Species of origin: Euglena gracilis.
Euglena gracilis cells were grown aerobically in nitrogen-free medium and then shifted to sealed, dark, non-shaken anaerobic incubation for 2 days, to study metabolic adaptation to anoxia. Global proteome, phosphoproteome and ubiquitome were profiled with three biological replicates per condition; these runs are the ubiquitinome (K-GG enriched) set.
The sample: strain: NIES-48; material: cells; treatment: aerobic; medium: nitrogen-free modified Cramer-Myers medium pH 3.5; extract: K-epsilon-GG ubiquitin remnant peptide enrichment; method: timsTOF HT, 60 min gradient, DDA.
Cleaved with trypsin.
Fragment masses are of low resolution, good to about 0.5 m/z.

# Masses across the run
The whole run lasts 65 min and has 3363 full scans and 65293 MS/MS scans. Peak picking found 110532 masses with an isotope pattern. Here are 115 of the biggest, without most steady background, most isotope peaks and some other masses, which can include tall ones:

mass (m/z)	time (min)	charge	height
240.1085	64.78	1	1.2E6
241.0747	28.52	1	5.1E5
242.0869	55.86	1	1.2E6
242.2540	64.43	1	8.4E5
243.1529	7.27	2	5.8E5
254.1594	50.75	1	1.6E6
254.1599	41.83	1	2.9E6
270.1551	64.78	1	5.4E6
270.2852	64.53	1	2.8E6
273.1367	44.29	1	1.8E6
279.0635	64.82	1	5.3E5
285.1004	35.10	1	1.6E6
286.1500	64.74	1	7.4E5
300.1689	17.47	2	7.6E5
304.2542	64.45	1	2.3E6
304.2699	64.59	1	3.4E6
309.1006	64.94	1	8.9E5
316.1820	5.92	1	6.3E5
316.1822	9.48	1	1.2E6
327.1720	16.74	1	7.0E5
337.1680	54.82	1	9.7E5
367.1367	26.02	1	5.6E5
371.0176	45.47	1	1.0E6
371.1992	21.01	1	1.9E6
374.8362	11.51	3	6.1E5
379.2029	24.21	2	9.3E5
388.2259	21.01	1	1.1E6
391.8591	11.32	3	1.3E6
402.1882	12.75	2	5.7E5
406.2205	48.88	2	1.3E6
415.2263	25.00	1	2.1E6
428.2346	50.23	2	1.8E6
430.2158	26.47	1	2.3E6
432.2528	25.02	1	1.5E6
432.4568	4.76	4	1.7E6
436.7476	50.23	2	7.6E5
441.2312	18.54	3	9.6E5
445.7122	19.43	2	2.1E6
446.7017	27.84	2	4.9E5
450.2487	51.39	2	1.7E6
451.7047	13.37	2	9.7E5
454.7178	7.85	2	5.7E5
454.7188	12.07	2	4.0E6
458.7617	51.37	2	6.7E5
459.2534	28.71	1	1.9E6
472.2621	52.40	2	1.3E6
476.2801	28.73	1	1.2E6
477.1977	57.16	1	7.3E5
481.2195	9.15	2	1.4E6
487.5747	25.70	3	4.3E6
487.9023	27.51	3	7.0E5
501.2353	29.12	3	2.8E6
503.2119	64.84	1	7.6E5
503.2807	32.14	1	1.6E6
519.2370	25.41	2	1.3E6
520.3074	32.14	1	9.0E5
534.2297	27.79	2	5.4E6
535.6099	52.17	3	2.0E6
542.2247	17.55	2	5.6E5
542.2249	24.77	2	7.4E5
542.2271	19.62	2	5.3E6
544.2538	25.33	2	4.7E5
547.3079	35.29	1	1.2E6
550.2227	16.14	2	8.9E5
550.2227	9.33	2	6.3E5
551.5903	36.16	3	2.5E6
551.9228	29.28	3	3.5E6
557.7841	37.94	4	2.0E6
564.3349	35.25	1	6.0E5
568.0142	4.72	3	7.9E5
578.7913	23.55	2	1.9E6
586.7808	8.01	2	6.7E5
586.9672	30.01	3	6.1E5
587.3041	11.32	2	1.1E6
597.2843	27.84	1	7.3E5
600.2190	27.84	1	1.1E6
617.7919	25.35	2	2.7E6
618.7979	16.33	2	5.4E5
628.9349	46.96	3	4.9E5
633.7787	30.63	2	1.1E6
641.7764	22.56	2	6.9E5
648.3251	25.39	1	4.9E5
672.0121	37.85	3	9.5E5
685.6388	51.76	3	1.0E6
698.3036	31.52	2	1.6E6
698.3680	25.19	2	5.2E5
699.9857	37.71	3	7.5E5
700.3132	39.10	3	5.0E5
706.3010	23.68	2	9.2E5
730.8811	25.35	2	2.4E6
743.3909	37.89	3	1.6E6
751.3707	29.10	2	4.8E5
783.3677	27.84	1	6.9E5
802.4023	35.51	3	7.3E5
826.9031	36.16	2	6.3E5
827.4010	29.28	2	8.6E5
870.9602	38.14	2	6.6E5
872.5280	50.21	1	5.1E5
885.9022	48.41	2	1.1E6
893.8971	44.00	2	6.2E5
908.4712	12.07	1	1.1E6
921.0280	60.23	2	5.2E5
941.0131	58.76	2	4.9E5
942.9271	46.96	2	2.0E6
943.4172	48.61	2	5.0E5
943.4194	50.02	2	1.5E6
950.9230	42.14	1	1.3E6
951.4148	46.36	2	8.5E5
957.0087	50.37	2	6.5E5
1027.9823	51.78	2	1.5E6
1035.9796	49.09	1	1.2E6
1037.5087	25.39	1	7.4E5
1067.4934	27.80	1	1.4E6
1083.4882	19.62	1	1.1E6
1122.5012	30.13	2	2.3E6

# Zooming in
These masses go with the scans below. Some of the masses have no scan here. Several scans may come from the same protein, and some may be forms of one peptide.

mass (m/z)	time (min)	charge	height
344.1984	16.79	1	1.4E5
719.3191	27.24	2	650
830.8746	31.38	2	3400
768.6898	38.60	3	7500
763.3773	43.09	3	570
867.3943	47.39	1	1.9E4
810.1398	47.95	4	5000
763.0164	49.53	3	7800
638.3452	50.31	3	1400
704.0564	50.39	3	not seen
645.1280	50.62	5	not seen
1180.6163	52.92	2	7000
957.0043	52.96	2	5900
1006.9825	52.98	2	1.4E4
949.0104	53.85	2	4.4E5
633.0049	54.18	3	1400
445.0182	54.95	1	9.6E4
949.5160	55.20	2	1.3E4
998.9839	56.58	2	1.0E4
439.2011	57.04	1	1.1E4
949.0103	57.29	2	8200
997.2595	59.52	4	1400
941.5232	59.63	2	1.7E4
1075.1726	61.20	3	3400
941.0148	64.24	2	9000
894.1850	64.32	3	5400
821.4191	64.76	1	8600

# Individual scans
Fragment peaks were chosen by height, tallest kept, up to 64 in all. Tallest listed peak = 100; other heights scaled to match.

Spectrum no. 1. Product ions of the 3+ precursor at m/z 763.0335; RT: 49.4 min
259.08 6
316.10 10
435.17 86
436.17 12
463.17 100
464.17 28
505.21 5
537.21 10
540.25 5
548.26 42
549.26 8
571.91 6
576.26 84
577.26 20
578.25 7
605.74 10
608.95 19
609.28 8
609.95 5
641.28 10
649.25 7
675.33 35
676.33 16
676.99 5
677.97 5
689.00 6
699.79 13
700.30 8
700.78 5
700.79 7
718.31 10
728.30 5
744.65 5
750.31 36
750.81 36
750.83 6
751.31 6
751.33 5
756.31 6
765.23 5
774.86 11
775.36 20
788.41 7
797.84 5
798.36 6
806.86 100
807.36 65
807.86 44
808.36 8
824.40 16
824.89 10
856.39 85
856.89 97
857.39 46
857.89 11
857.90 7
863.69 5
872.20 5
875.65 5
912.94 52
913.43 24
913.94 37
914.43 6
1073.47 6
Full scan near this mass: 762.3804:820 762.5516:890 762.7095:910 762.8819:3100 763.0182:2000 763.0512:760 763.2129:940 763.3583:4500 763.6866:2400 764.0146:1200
Best hit: (pyro)-QFGFIVLTTSHGIM(ox)DHEEAR
Reliability: near certain, 99%
Source protein: 40S small subunit ribosomal protein uS8 (A0A7L5NWM3, Euglena gracilis)
Annotation: y5 = 641.28; y6 = 756.31; y9 = 1073.47; y9++ = 537.21; y10++ = 605.74; y11++ = 649.25; y12++ = 699.79; y13++ = 750.31; y14++ = 806.86; y15++ = 856.89; y16++ = 912.94; b2 = 259.08; b3 = 316.10; b4 = 463.17; b5 = 576.26; b6 = 675.33; b7 = 788.41; b15++ = 824.40; b4 isotope = 464.17; b5 isotope = 577.26; b6 isotope = 676.33

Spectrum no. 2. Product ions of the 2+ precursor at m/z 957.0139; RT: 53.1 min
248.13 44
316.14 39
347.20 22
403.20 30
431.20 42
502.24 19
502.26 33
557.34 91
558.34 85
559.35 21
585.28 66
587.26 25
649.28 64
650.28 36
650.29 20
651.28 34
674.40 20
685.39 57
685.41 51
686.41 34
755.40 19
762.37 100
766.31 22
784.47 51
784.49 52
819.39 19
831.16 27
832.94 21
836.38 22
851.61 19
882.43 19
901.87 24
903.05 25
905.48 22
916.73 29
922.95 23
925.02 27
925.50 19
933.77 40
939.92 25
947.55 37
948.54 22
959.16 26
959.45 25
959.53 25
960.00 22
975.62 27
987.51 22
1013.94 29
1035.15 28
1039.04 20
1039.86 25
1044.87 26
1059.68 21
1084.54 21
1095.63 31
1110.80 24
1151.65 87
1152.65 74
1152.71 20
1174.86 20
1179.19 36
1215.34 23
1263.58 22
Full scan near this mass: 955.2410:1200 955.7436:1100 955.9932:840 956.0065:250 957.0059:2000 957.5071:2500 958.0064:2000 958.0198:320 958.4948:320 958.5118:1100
Best hit: LAM(ox)VAM(ox)LGFYVQPLVTK
Reliability: near certain, 99%
Source protein: Light harvesting chlorophyll a /b binding protein of PSII (LHCPII, Q39725, Euglena gracilis)
Annotation: y2 = 248.13; y3 = 347.20; y5 = 557.34; y6 = 685.39; y7 = 784.49; y8 = 947.55; y10 = 1151.65; b4 = 431.20; b5 = 502.26; b6 = 649.28; b7 = 762.37; b8 = 819.39; a4 = 403.20; b6 isotope = 650.28; y8 isotope = 948.54; y10 isotope = 1152.65

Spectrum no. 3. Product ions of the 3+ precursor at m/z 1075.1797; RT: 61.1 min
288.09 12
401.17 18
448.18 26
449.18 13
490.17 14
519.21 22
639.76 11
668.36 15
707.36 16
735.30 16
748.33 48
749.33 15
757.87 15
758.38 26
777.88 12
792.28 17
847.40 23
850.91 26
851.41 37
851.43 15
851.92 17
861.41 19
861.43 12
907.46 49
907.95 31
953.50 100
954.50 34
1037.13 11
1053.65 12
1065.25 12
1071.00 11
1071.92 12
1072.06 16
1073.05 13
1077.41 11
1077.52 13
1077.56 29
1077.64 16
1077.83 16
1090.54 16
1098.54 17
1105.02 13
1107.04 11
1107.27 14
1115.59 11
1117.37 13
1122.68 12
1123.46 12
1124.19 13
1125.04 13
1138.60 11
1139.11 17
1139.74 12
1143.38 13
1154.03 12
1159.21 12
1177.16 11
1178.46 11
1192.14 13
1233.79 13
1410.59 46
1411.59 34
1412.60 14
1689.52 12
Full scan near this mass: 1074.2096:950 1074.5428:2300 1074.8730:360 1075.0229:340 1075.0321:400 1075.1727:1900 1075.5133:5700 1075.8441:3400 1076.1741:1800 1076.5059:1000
Best hit: WLGPLTGEVPSYLTGELPGDYGWDTAGLGSD
Reliability: toss-up, 60%
Next best: another sequence or form [toss-up, 40%]
Source protein: Light harvesting chlorophyll a /b binding protein of PSII (LHCPII, Q39725, Euglena gracilis), if the peptide is right
Annotation: y5 = 448.18; y6 = 519.21; y8 = 735.30; y14 = 1410.59; b6 = 668.36; b9 = 953.50; b16++ = 851.41; b17++ = 907.46; b7-H2O or b13++ = 707.36; b9 isotope = 954.50; y14 isotope = 1411.59

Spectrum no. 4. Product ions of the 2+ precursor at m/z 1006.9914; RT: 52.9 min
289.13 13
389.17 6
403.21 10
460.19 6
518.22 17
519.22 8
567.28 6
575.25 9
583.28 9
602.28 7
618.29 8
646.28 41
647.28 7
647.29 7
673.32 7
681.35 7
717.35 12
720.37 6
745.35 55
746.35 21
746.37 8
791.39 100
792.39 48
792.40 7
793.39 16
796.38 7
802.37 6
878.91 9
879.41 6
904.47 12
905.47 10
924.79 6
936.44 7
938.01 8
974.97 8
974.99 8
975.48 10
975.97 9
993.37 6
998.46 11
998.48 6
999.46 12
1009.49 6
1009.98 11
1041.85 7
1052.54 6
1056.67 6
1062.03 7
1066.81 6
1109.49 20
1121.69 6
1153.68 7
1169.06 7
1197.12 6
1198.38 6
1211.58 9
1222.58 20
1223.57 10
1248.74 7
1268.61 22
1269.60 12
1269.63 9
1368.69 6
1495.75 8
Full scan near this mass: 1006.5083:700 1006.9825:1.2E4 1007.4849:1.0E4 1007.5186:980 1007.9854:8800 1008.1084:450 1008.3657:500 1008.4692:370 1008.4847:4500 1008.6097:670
Best hit: WAM(ox)LGAVGC(cam)FLPEYLNR
Reliability: near certain, 98%
Source protein: Chloroplast light-harvesting complex II protein Lhcbm5 (A4QPI2, Euglena gracilis)
Annotation: y2 = 289.13; y6 = 791.39; y7 = 904.47; y9 = 1211.58; y10 = 1268.61; y13 = 1495.75; y15++ = 878.91; b4 = 518.22; b5 = 575.25; b6 = 646.28; b7 = 745.35; b8 = 802.37; b10 = 1109.49; b11 = 1222.58; a6 = 618.29; a7 = 717.35; b4 isotope = 519.22; b6 isotope = 647.28; b7 isotope = 746.35; y6 isotope = 792.39; b11 isotope = 1223.57; y10 isotope = 1269.60

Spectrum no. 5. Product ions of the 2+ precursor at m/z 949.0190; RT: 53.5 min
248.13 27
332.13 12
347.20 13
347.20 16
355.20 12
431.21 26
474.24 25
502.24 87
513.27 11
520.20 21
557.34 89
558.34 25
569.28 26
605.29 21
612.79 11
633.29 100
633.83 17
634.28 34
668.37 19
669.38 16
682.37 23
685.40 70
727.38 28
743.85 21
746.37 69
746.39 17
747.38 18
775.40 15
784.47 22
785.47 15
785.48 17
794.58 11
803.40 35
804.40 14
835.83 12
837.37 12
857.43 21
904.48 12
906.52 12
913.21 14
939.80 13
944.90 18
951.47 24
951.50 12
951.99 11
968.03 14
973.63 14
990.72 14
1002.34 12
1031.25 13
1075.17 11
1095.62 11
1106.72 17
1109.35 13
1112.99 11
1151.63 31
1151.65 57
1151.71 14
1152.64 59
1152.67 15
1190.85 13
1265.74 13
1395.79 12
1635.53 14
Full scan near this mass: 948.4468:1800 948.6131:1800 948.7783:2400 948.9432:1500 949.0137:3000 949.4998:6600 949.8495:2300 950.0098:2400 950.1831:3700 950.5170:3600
Compared with scan 2, the neutral mass is about 15.99 Da lighter. The peaks in common include that scan's b4, b5, y2, y3, y5, y6, y7 and y10. Shifted by that mass: that scan's b6 to 633.29, b7 to 746.37, b8 to 803.40.
Best hit: LAM(ox)VAMLGFYVQPLVTK
Reliability: near certain, 99%
Source protein: Light harvesting chlorophyll a /b binding protein of PSII (LHCPII, Q39725, Euglena gracilis)
Annotation: y2 = 248.13; y3 = 347.20; y5 = 557.34; y6 = 685.40; y7 = 784.47; y10 = 1151.65; y12 = 1395.79; b3 = 332.13; b4 = 431.21; b5 = 502.24; b6 = 633.29; b7 = 746.37; b8 = 803.40; y6-NH3 = 668.37; a6 = 605.29; a8 = 775.40; a5 or y8++ = 474.24; precursor-H2O++ = 939.80; y5 isotope = 558.34; b8 isotope = 804.40

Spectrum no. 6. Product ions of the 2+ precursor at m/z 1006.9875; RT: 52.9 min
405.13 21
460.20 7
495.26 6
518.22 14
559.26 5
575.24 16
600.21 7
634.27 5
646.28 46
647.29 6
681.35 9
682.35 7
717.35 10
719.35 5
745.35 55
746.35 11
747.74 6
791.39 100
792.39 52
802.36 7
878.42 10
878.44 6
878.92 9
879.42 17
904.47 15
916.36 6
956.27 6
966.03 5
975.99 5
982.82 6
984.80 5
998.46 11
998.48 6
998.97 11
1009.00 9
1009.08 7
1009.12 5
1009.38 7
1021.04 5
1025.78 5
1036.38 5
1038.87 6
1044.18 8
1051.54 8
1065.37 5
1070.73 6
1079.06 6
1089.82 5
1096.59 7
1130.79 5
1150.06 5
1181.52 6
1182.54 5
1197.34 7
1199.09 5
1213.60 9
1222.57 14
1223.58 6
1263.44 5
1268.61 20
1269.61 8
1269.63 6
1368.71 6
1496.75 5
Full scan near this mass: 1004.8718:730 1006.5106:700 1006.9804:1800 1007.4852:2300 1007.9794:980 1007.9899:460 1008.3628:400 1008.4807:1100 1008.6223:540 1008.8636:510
The same precursor as scan 4 and at about the same time. The peaks in common include scan 4's b6, b7, b8, b11, y6, y7, y10 and y15++.
Best hit: WAM(ox)LGAVGC(cam)FLPEYLNR
Reliability: near certain, 99%
Source protein: Chloroplast light-harvesting complex II protein Lhcbm5 (A4QPI2, Euglena gracilis)
Annotation: y6 = 791.39; y7 = 904.47; y8 = 1051.54; y10 = 1268.61; y15++ = 878.42; b3 = 405.13; b4 = 518.22; b5 = 575.24; b6 = 646.28; b7 = 745.35; b8 = 802.36; b11 = 1222.57; a7 = 717.35; precursor-NH3++ = 998.97; b6 isotope = 647.29; b7 isotope = 746.35; y6 isotope = 792.39; b11 isotope = 1223.58; y10 isotope = 1269.61

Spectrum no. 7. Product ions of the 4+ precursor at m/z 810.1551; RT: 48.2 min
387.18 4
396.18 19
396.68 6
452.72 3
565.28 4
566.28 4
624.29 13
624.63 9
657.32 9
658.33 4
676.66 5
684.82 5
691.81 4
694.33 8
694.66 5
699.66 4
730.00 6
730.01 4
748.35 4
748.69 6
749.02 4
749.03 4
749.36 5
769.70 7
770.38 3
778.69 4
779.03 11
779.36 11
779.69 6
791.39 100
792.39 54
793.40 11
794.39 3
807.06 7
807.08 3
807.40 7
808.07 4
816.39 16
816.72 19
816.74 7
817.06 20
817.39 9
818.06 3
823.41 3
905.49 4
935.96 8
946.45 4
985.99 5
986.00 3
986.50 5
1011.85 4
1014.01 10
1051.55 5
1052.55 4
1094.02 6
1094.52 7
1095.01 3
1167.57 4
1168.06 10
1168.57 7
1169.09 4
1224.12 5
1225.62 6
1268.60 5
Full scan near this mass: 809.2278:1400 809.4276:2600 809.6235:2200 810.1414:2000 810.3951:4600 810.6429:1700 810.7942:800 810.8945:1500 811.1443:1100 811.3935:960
Best hit: YREAELIHGRWAM(ox)LGAVGC(cam)FLPEYLNR
Reliability: very likely, 90%
Source protein: Chloroplast light-harvesting complex II protein Lhcbm5 (A4QPI2, Euglena gracilis)
Annotation: y4 = 565.28; y5 = 694.33; y6 = 791.39; y6++ = 396.18; y10 = 1268.60; y13++ = 748.35; b10 = 1225.62; b16++ = 935.96; b16+++ = 624.29; b17+++ = 657.32; b18++ = 1014.01; b19++ = 1094.02; b20++ = 1168.06; b20+++ = 779.03; b21++ = 1224.12; b21+++ = 816.72; y6 isotope = 792.39

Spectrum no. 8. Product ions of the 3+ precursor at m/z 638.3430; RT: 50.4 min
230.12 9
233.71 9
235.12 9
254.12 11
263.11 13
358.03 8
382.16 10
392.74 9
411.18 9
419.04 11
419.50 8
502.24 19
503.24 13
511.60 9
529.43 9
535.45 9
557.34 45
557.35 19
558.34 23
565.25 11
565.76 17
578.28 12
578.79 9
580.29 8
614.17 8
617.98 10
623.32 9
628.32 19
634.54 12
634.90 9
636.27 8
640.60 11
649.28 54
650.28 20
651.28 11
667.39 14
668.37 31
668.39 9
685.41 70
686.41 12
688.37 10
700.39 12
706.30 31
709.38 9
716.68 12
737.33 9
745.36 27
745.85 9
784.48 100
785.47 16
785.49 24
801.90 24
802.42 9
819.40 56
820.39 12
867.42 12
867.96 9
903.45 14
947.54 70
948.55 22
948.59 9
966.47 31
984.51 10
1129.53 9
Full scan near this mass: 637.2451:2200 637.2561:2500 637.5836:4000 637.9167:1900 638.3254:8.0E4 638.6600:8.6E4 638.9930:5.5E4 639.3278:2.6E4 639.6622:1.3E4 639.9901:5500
Same neutral mass as scan 2, in a different charge state, but 3 min earlier. The peaks in common include scan 2's b5, b6, b8, y5, y6, y7 and y8.
Best hit: LAM(ox)VAM(ox)LGFYVQPLVTK
Reliability: very likely, 90%
Source protein: Light harvesting chlorophyll a /b binding protein of PSII (LHCPII, Q39725, Euglena gracilis)
Annotation: y5 = 557.34; y6 = 685.41; y7 = 784.48; y7++ = 392.74; y8 = 947.54; y12++ = 706.30; b5 = 502.24; b6 = 649.28; b8 = 819.40; b9 = 966.47; b10 = 1129.53; b10++ = 565.76; y2-H2O = 230.12; y6-H2O = 667.39; y6-NH3 = 668.37; b6 isotope = 650.28; y6 isotope = 686.41; y7 isotope = 785.47; b8 isotope = 820.39; y8 isotope = 948.55

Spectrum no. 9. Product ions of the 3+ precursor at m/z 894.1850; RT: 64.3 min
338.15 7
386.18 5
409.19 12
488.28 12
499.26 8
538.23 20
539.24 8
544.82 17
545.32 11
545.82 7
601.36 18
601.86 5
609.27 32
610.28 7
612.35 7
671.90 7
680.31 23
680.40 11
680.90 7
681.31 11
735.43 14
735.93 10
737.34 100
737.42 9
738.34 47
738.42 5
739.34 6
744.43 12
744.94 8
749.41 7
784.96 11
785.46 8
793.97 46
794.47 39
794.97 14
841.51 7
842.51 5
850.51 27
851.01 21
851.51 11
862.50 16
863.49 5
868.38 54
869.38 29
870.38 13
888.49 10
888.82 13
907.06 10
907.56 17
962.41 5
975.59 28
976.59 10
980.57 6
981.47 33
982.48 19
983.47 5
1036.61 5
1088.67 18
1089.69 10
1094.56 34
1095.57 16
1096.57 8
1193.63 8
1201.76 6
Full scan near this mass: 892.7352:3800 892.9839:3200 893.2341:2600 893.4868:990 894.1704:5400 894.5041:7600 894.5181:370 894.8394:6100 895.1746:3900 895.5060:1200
Best hit: LVHAQSILLILGTQVLLMGAAEAYR
Reliability: near certain, 99%
Source protein: Chloroplast light-harvesting complex II protein Lhcbm5 (A4QPI2, Euglena gracilis)
Annotation: y2 = 338.15; y3 = 409.19; y4 = 538.23; y5 = 609.27; y6 = 680.31; y7 = 737.34; y8 = 868.38; y9 = 981.47; y10 = 1094.56; y11 = 1193.63; b7 = 749.41; b8 = 862.50; b9 = 975.59; b9++ = 488.28; b10 = 1088.67; b10++ = 544.82; b11 = 1201.76; b11++ = 601.36; b13++ = 680.90; b14++ = 744.43; b15++ = 793.97; b16++ = 850.51; b17++ = 907.56; b20++ = 1036.61; b14-H2O++ = 735.43; b15-H2O++ = 784.96; b16-H2O++ = 841.51; precursor-H2O+++ = 888.49; y4 isotope = 539.24; y5 isotope = 610.28; b8 isotope = 863.49; y8 isotope = 869.38; b9 isotope = 976.59; y9 isotope = 982.48; b10 isotope = 1089.69; y10 isotope = 1095.57

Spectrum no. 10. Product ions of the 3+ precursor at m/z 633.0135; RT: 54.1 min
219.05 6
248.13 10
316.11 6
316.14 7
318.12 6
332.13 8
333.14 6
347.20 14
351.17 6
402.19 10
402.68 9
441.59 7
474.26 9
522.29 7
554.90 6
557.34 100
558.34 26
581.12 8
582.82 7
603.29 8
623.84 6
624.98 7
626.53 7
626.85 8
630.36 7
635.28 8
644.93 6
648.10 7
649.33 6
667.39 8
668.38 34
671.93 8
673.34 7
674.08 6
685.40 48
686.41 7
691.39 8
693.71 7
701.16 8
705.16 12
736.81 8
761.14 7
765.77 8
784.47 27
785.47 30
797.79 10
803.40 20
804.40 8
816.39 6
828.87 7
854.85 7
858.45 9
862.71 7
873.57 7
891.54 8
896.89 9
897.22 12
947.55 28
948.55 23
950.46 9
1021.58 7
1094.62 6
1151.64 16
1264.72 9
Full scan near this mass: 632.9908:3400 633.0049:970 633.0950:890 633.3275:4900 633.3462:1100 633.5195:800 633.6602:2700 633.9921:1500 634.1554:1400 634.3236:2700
Same neutral mass as scan 5, at another charge. A modification may sit on another residue here, which would move the fragments between the two sites. Shared peaks include scan 5's b8, y2, y3, y5, y6, y7 and y10.
Best hit: LAMVAM(ox)LGFYVQPLVTK
Reliability: toss-up, 60%
Next best: LAM(ox)VAMLGFYVQPLVTK [toss-up, 40%]
Same sequence; the site is what is uncertain.
Source protein: Light harvesting chlorophyll a /b binding protein of PSII (LHCPII, Q39725, Euglena gracilis)
Annotation (best match): y2 = 248.13; y3 = 347.20; y5 = 557.34; y6 = 685.40; y7 = 784.47; y8 = 947.55; y8++ = 474.26; y9 = 1094.62; y10 = 1151.64; y11 = 1264.72; b3 = 316.14; b8 = 803.40; b8++ = 402.19; b9 = 950.46; y6-H2O = 667.39; y6-NH3 = 668.38; y11-H2O++ = 623.84; b8-H2O = 785.47; b15-H2O++ = 816.39; y5 isotope = 558.34; y6 isotope = 686.41; b8 isotope = 804.40

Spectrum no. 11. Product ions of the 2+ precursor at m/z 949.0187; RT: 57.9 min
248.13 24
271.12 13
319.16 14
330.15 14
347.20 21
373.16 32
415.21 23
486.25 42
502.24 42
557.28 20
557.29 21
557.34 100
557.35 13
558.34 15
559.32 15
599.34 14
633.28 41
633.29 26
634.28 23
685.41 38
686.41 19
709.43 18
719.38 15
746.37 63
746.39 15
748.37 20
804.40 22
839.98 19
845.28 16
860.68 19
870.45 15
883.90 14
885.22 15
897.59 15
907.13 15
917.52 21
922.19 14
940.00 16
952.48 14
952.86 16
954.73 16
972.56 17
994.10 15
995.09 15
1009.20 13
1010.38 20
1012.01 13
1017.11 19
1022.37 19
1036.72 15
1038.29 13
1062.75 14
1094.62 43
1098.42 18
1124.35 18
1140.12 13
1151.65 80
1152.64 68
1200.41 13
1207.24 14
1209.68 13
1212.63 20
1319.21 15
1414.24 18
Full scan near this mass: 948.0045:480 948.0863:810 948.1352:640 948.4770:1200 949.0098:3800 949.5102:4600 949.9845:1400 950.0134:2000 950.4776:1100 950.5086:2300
The same precursor as scan 5, but 4 min later. A modification may sit on another residue here, which would move the fragments between the two sites. Shared peaks include that scan's b6, b7, y2, y3, y5, y6 and y10.
Best hit: LAMVAM(ox)LGFYVQPLVTK
Reliability: very likely, 95%
Source protein: Light harvesting chlorophyll a /b binding protein of PSII (LHCPII, Q39725, Euglena gracilis)
Annotation: y2 = 248.13; y3 = 347.20; y5 = 557.34; y6 = 685.41; y9 = 1094.62; y10 = 1151.65; b4 = 415.21; b5 = 486.25; b6 = 633.28; b7 = 746.37; b11 = 1212.63; y3-NH3 = 330.15; precursor-H2O++ = 940.00; y6 isotope = 686.41; y10 isotope = 1152.64

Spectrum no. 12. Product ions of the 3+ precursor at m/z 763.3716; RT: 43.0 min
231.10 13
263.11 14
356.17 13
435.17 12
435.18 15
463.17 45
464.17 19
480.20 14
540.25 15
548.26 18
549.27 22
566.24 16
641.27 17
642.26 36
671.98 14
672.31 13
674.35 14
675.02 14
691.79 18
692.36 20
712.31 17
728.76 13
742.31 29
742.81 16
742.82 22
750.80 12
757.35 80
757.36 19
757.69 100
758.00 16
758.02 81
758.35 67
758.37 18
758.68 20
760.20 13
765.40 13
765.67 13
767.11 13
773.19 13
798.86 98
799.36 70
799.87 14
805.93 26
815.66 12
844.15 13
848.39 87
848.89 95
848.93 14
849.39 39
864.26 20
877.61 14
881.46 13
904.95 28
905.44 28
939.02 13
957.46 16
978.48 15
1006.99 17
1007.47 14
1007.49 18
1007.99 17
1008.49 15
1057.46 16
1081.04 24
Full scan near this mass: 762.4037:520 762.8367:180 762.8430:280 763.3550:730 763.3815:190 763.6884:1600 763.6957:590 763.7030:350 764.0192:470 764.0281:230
Best hit: QFGFIVLTTSHGIMDHEEAR
Reliability: near certain, 99%
Source protein: 40S small subunit ribosomal protein uS8 (A0A7L5NWM3, Euglena gracilis)
Annotation: y9 = 1057.46; y12++ = 691.79; y13++ = 742.31; y14++ = 798.86; y15++ = 848.89; y16++ = 905.44; y17++ = 978.48; y18++ = 1006.99; b4 = 480.20; b14++ = 767.11; b17++ = 957.46; b4-NH3 = 463.17; b6-H2O = 674.35; y5 or y11++ = 641.27; precursor-H2O+++ = 757.69; b4-NH3 isotope = 464.17

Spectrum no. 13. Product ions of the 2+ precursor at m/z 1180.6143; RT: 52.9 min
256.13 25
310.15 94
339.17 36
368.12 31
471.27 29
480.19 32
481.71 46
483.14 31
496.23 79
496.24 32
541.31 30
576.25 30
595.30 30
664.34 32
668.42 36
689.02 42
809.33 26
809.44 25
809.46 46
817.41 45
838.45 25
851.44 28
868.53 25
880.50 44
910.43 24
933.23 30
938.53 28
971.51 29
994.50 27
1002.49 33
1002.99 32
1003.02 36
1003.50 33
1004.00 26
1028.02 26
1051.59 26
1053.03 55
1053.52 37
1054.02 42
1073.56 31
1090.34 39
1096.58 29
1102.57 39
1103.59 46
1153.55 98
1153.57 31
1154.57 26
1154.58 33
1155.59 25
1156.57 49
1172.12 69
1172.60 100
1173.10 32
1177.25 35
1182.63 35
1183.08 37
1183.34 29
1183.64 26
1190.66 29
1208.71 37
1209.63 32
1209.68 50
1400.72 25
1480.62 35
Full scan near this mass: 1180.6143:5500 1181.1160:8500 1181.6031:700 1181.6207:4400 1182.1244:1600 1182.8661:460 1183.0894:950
Best hit: GVVTPELLAGNGVPFGEGAVWYK
Reliability: very likely, 90%
Source protein: Light harvesting chlorophyll a /b binding protein of PSII (LHCPII, Q39725, Euglena gracilis)
Annotation: y2 = 310.15; y3 = 496.23; y4 = 595.30; y10 = 1153.55; y14 = 1480.62; y19++ = 1002.49; y20++ = 1053.03; y21++ = 1102.57; b3 = 256.13; b8 = 809.46; b9 = 880.50; b11 = 1051.59; b4-H2O = 339.17; b13-NH3 = 1190.66; a7 = 668.42

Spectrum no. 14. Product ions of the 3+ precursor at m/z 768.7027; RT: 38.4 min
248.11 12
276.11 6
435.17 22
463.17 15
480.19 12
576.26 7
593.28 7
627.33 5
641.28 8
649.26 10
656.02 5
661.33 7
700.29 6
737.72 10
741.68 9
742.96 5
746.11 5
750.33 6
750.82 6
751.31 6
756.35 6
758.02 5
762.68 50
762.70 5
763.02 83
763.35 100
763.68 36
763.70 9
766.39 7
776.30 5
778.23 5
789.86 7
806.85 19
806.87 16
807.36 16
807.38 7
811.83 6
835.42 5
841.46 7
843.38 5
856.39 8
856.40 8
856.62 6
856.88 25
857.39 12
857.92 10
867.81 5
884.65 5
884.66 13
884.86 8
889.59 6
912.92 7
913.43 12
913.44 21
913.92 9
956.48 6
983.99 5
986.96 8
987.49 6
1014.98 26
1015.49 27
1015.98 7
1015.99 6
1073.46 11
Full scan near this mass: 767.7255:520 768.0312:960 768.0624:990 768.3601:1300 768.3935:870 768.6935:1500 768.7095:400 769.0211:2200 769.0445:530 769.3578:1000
Compared with scan 12, the neutral mass is about 15.99 Da heavier. The peaks in common include scan 12's b4. Shifted by that mass, divided by the ion's charge: scan 12's y9 to 1073.46, y13++ to 750.33, y14++ to 806.85, y15++ to 856.88, y16++ to 913.44.
Best hit: QFGFIVLTTSHGIM(ox)DHEEAR
Reliability: near certain, 99%
Source protein: 40S small subunit ribosomal protein uS8 (A0A7L5NWM3, Euglena gracilis)
Annotation: y5 = 641.28; y6 = 756.35; y9 = 1073.46; y11++ = 649.26; y13++ = 750.33; y14++ = 806.85; y15++ = 856.88; y16++ = 913.44; y17++ = 986.96; y18++ = 1015.49; b2 = 276.11; b4 = 480.19; b5 = 593.28; b4-NH3 = 463.17; b5-NH3 = 576.26; a2 = 248.11; precursor-H2O+++ = 763.02

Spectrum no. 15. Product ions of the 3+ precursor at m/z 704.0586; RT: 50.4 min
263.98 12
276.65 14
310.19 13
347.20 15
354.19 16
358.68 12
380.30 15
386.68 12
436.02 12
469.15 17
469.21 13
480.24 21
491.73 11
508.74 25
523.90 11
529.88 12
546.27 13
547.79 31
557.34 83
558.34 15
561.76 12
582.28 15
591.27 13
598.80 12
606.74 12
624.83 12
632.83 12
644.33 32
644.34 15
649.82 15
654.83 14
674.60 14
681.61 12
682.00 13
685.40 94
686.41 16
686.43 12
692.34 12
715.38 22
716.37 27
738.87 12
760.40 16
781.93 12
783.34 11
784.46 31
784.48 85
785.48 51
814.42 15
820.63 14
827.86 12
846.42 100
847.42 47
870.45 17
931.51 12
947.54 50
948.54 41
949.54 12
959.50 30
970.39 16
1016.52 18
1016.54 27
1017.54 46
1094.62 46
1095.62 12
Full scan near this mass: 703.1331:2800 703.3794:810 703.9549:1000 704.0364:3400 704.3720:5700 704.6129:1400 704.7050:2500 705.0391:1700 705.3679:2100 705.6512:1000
Relative to scan 2, this peptide measures about 197.14 Da heavier. Recurring here: scan 2's y3, y5, y6, y7 and y8. Moved by the same mass: scan 2's b6 to 846.42 (b8 here), b7 to 959.50 (b9 here), b8 to 1016.54 (b10 here).
Best hit: GRLAM(ox)VAMLGFYVQPLVTK
Reliability: near certain, 98%
Source protein: Light harvesting chlorophyll a /b binding protein of PSII (LHCPII, Q39725, Euglena gracilis)
Annotation: y3 = 347.20; y5 = 557.34; y6 = 685.40; y7 = 784.48; y8 = 947.54; y9 = 1094.62; y9++ = 547.79; y11++ = 632.83; y14++ = 783.34; b6 = 644.33; b7 = 715.38; b8 = 846.42; b9 = 959.50; b9++ = 480.24; b10 = 1016.54; b10++ = 508.74; b11++ = 582.28; b3-NH3 = 310.19; b12-H2O++ = 654.83; y5 isotope = 558.34; y6 isotope = 686.41; y7 isotope = 785.48; b8 isotope = 847.42; y9 isotope = 1095.62

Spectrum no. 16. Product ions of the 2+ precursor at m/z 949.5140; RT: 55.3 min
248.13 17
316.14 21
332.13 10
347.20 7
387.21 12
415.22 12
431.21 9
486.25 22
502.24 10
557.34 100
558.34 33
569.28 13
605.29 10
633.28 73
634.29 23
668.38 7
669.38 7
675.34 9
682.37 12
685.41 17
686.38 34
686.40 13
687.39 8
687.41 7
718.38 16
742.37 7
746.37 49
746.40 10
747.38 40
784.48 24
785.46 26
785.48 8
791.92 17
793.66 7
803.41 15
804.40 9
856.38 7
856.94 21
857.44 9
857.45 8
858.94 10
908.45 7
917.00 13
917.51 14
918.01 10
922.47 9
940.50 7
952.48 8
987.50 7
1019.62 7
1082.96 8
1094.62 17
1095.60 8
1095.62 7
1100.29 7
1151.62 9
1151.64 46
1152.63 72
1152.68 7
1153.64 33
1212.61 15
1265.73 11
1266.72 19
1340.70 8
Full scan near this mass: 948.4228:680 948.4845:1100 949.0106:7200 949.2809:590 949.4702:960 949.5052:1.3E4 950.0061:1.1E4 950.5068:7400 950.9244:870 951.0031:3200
Compared with scan 5, the neutral mass is about 0.99 Da heavier. The peaks in common include that scan's b6, b7, b8, y2, y3 and y5.
Best hit: LAMVAM(ox)LGFYVQ(deam)PLVTK
Reliability: likely, 65%
Next best: LAMVAM(ox)LGFYVQPLVTK picked at isotope +1 [long shot, 25%]
The extra dalton could be deamidation or an isotope peak.
Source protein: Light harvesting chlorophyll a /b binding protein of PSII (LHCPII, Q39725, Euglena gracilis)
Annotation (best match): y2 = 248.13; y3 = 347.20; y5 = 557.34; y6 = 686.38; y7 = 785.46; y10 = 1152.63; y11 = 1265.73; y13++ = 742.37; y14++ = 791.92; y15++ = 857.44; b3 = 316.14; b4 = 415.22; b5 = 486.25; b6 = 633.28; b7 = 746.37; b8 = 803.41; b11 = 1212.61; y6-H2O = 668.38; y6-NH3 = 669.38; a4 = 387.21; a6 = 605.29; a7 = 718.38; a9 = 922.47; precursor-H2O++ = 940.50; y5 isotope = 558.34; b6 isotope = 634.29; b8 isotope = 804.40

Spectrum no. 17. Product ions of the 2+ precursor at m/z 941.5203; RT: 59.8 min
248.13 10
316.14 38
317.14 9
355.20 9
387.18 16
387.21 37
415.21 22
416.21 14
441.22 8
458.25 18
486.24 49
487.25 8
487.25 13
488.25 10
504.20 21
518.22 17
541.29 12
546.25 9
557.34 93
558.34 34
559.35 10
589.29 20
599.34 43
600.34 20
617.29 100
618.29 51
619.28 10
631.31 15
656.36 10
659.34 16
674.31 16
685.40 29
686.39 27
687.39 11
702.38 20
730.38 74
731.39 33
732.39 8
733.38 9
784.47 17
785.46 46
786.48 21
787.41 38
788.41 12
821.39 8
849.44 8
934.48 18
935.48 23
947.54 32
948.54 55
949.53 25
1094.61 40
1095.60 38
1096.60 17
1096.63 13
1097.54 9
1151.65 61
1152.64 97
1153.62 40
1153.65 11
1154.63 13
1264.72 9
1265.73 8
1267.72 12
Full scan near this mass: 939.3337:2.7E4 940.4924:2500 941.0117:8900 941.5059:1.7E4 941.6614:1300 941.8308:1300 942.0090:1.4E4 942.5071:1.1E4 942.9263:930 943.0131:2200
Best hit: LAMVAMLGFYVQPLVTK picked at isotope +1
Reliability: likely, 75%
Next best: LAMVAMLGFYVQ(deam)PLVTK [long shot, 15%]
The extra dalton could be deamidation or an isotope peak.
Source protein: Light harvesting chlorophyll a /b binding protein of PSII (LHCPII, Q39725, Euglena gracilis)
Annotation (best match): y2 = 248.13; y5 = 557.34; y6 = 685.40; y7 = 784.47; y8 = 947.54; y9 = 1094.61; y10 = 1151.65; y11 = 1264.72; y15++ = 849.44; b3 = 316.14; b4 = 415.21; b5 = 486.24; b6 = 617.29; b7 = 730.38; b8 = 787.41; b9 = 934.48; b6-H2O = 599.34; a4 = 387.21; a5 = 458.25; a6 = 589.29; a7 = 702.38; b5 isotope = 487.25; y5 isotope = 558.34; b6-H2O isotope = 600.34; b6 isotope = 618.29; b7 isotope = 731.39; b8 isotope = 788.41; y11 isotope = 1265.73

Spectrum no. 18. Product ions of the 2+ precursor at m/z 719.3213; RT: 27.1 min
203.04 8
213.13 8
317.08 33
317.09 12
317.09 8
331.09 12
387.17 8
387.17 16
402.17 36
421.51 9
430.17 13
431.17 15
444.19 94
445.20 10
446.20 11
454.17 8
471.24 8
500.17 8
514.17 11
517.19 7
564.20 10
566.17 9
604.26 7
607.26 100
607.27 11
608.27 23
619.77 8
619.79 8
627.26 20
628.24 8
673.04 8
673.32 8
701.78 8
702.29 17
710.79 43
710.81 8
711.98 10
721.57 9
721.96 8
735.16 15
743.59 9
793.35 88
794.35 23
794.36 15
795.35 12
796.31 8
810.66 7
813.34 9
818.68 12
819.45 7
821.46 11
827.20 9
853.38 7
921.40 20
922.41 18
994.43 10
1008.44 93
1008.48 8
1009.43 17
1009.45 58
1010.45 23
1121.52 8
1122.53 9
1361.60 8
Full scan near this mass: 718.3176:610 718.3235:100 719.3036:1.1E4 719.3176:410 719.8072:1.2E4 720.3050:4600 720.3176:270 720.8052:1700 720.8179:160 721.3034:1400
Best hit: SDNLSQWYGPDR
Reliability: near certain, 99%
Source protein: Light harvesting chlorophyll a /b binding protein of PSII (LHCPII, Q39725, Euglena gracilis)
Annotation: y3 = 387.17; y4 = 444.19; y5 = 607.26; y6 = 793.35; y7 = 921.40; y8 = 1008.44; y9 = 1121.52; b2 = 203.04; b3 = 317.08; b4 = 430.17; b5 = 517.19; b8 = 994.43; b5-NH3 = 500.17; b6-H2O = 627.26; b7-H2O = 813.34; a4 = 402.17; y4 isotope = 445.20; y6 isotope = 794.35

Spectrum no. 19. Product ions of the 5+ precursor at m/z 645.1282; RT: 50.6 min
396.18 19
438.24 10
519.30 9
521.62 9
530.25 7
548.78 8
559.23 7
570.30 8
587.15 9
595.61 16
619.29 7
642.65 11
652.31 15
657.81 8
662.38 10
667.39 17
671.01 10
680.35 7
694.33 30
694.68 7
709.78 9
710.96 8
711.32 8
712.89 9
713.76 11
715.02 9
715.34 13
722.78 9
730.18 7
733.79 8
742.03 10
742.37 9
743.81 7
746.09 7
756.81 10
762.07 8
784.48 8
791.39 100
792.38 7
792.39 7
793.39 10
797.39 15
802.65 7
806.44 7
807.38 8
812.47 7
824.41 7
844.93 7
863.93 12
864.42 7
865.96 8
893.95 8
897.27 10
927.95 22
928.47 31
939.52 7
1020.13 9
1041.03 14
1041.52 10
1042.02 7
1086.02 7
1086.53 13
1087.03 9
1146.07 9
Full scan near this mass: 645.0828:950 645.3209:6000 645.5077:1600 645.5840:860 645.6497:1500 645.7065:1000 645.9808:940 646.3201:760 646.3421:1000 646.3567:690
Compared with scan 7, this peptide measures about 15.99 Da lighter. Recurring here: scan 7's y5, y6 and y6++. Moved by the same mass, divided by the ion's charge: that scan's b16++ to 928.47, b17+++ to 652.31.
Best hit: YREAELIHGRWAMLGAVGC(cam)FLPEYLNR
Reliability: near certain, 99%
Source protein: Chloroplast light-harvesting complex II protein Lhcbm5 (A4QPI2, Euglena gracilis)
Annotation: y5 = 694.33; y6 = 791.39; y6++ = 396.18; b7++ = 438.24; b12++ = 742.03; b13++ = 807.38; b14++ = 863.93; b15+++ = 595.61; b16++ = 928.47; b17+++ = 652.31; b19++ = 1086.53; a9 = 1041.52; y6 isotope = 792.38

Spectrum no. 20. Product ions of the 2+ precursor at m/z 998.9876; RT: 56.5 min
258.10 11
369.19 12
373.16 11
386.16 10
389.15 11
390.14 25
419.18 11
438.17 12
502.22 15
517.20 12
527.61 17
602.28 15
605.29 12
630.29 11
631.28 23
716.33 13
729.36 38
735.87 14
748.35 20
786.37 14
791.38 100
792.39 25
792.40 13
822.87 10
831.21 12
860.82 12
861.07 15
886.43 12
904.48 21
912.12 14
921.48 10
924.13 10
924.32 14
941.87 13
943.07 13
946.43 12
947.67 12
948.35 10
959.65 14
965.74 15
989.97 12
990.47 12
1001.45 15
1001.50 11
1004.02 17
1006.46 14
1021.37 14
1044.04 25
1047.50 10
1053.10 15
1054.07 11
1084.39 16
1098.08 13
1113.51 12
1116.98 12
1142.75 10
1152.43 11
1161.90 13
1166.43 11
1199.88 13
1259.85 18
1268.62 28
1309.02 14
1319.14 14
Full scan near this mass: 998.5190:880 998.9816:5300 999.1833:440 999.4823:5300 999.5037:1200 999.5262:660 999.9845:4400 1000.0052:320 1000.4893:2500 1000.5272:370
Relative to scan 6, the neutral mass is about 16.00 Da lighter. Shared peaks include that scan's y6, y7 and y10. Shifted by that mass: scan 6's b3 to 389.15, b4 to 502.22, b6 to 630.29, b7 to 729.36, b8 to 786.37.
Best hit: WAMLGAVGC(cam)FLPEYLNR
Reliability: near certain, 98%
Source protein: Chloroplast light-harvesting complex II protein Lhcbm5 (A4QPI2, Euglena gracilis)
Annotation: y6 = 791.38; y7 = 904.48; y10 = 1268.62; y13++ = 748.35; b2 = 258.10; b3 = 389.15; b4 = 502.22; b6 = 630.29; b7 = 729.36; b8 = 786.37; b9 = 946.43; y7-H2O = 886.43; a6 = 602.28; precursor-H2O++ = 989.97; y6 isotope = 792.39

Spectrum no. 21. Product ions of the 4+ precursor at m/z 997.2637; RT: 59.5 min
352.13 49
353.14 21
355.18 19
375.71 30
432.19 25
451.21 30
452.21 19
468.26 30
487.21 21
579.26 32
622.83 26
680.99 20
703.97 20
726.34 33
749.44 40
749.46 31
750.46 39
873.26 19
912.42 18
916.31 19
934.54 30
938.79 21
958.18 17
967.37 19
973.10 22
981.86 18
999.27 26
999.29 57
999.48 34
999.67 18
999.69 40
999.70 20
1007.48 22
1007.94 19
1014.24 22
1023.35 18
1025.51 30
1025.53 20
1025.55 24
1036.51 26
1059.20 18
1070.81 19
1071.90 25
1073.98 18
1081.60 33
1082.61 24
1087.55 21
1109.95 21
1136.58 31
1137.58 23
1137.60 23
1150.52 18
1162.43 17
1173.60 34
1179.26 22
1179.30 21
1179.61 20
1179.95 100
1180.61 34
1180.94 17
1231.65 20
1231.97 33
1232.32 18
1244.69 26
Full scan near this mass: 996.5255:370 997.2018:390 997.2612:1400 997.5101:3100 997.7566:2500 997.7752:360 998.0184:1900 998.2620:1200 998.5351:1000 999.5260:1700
Best hit: FFGVQFGEPIWFKAGAQIFSAEGLNYFGQPALIHAK
Reliability: very likely, 90%
Source protein: Chloroplast light-harvesting complex II protein Lhcbm5 (A4QPI2, Euglena gracilis)
Annotation: y3 = 355.18; y4 = 468.26; y7 = 749.44; y9 = 934.54; y10 = 1081.60; y11 = 1244.69; y11++ = 622.83; y18++ = 981.86; y31+++ = 1136.58; b3 = 352.13; b4 = 451.21; b5 = 579.26; b6 = 726.34; b8 = 912.42; y18-H2O++ = 973.10; y10 isotope = 1082.61

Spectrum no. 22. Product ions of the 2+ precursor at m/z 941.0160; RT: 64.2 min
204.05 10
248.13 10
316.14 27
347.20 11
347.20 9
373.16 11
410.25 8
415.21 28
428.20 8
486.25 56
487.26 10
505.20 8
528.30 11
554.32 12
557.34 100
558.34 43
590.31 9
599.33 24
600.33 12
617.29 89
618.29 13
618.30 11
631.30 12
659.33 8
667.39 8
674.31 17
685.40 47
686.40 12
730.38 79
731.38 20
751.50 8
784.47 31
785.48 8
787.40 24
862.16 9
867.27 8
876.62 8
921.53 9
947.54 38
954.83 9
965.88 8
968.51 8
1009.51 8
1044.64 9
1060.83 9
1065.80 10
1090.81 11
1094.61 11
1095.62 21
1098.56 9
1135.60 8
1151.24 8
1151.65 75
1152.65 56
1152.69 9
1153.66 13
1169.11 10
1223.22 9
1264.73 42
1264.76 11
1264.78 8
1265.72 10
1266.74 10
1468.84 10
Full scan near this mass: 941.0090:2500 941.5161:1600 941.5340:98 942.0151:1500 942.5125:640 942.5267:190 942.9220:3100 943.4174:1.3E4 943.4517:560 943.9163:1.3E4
Against scan 11, this peptide measures about 16.01 Da lighter. Shared peaks include scan 11's b4, b5, y2, y3, y5, y6, y9 and y10. Shifted by that mass: that scan's b6 to 617.29, b7 to 730.38.
Best hit: LAMVAMLGFYVQPLVTK
Reliability: near certain, 99%
Source protein: Light harvesting chlorophyll a /b binding protein of PSII (LHCPII, Q39725, Euglena gracilis)
Annotation: y2 = 248.13; y3 = 347.20; y5 = 557.34; y6 = 685.40; y7 = 784.47; y8 = 947.54; y9 = 1094.61; y10 = 1151.65; y11 = 1264.73; b3 = 316.14; b4 = 415.21; b5 = 486.25; b6 = 617.29; b7 = 730.38; b8 = 787.40; y6-H2O = 667.39; b6-H2O = 599.33; b5 isotope = 487.26; y5 isotope = 558.34; b6-H2O isotope = 600.33; b6 isotope = 618.29; y6 isotope = 686.40; b7 isotope = 731.38; y7 isotope = 785.48; y10 isotope = 1152.65

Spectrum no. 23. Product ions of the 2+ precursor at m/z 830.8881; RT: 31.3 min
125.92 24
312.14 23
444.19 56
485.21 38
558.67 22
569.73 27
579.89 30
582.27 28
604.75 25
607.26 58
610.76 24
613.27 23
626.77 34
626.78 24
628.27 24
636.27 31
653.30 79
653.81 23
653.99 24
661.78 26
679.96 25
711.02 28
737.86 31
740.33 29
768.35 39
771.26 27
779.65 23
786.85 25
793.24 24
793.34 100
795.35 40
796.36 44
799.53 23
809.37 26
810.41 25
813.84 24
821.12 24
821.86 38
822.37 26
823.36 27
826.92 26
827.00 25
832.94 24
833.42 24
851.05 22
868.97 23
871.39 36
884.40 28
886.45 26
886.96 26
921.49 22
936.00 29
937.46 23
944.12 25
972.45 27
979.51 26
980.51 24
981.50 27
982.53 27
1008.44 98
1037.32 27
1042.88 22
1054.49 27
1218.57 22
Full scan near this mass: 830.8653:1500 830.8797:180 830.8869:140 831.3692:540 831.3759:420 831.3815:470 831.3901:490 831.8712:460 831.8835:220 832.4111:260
Best hit: APAADNLSQWYGPDR
Reliability: near certain, 99%
Source protein: a variant or close relative of Light harvesting chlorophyll a /b binding protein of PSII (LHCPII, Q39725, Euglena gracilis)
Annotation: y4 = 444.19; y5 = 607.26; y6 = 793.34; y7 = 921.49; y8 = 1008.44; y14++ = 795.35; b7 = 653.30; b8 = 740.33; b10 = 1054.49; y10-NH3 = 1218.57; b7-NH3 = 636.27; precursor-H2O++ = 821.86

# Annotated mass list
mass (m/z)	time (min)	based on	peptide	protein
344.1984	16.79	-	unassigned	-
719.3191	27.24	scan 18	SDNLSQWYGPDR	LHCPII
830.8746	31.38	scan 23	APAADNLSQWYGPDR	a variant or close relative of LHCPII
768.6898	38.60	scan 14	QFGFIVLTTSHGIM(ox)DHEEAR	40S small subunit ribosomal protein uS8 (A0A7L5NWM3)
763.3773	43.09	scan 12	QFGFIVLTTSHGIMDHEEAR	40S small subunit ribosomal protein uS8 (A0A7L5NWM3)
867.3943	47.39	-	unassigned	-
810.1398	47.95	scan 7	YREAELIHGRWAM(ox)LGAVGC(cam)FLPEYLNR	Chloroplast light-harvesting complex II protein Lhcbm5 (A4QPI2)
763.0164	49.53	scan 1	(pyro)-QFGFIVLTTSHGIM(ox)DHEEAR	40S small subunit ribosomal protein uS8 (A0A7L5NWM3)
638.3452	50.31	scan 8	LAM(ox)VAM(ox)LGFYVQPLVTK	LHCPII
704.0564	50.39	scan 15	GRLAM(ox)VAMLGFYVQPLVTK	LHCPII
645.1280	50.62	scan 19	YREAELIHGRWAMLGAVGC(cam)FLPEYLNR	Chloroplast light-harvesting complex II protein Lhcbm5 (A4QPI2)
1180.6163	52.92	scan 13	GVVTPELLAGNGVPFGEGAVWYK	LHCPII
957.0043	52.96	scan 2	LAM(ox)VAM(ox)LGFYVQPLVTK	LHCPII
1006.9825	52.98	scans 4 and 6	WAM(ox)LGAVGC(cam)FLPEYLNR	Chloroplast light-harvesting complex II protein Lhcbm5 (A4QPI2)
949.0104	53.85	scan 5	LAM(ox)VAMLGFYVQPLVTK	LHCPII
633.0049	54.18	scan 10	LAMVAM(ox)LGFYVQPLVTK (site uncertain)	LHCPII
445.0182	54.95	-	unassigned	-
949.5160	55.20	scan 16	LAMVAM(ox)LGFYVQ(deam)PLVTK (uncertain)	LHCPII
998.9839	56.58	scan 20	WAMLGAVGC(cam)FLPEYLNR	Chloroplast light-harvesting complex II protein Lhcbm5 (A4QPI2)
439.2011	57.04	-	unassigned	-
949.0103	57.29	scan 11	LAMVAM(ox)LGFYVQPLVTK	LHCPII
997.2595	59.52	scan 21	FFGVQFGEPIWFKAGAQIFSAEGLNYFGQPALIHAK	Chloroplast light-harvesting complex II protein Lhcbm5 (A4QPI2)
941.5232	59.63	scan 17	LAMVAMLGFYVQPLVTK picked at isotope +1 (uncertain)	LHCPII
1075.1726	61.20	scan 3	WLGPLTGEVPSYLTGELPGDYGWDTAGLGSD (uncertain)	LHCPII, if the peptide is right
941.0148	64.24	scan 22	LAMVAMLGFYVQPLVTK	LHCPII
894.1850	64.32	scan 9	LVHAQSILLILGTQVLLMGAAEAYR	Chloroplast light-harvesting complex II protein Lhcbm5 (A4QPI2)
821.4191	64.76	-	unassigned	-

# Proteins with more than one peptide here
- Scans 2, 5, 8, 10, 11, 13, 15, 16, 17, 18, 22 and 23: 5 peptides of Light harvesting chlorophyll a /b binding protein of PSII (LHCPII, Q39725, Euglena gracilis) or of its close relatives. Scan 3 may belong here too.
- Scans 4, 6, 7, 9, 19, 20 and 21: 4 peptides of Chloroplast light-harvesting complex II protein Lhcbm5 (A4QPI2, Euglena gracilis). These scans cover residues 30-92 and 329-353 of its 695 residues.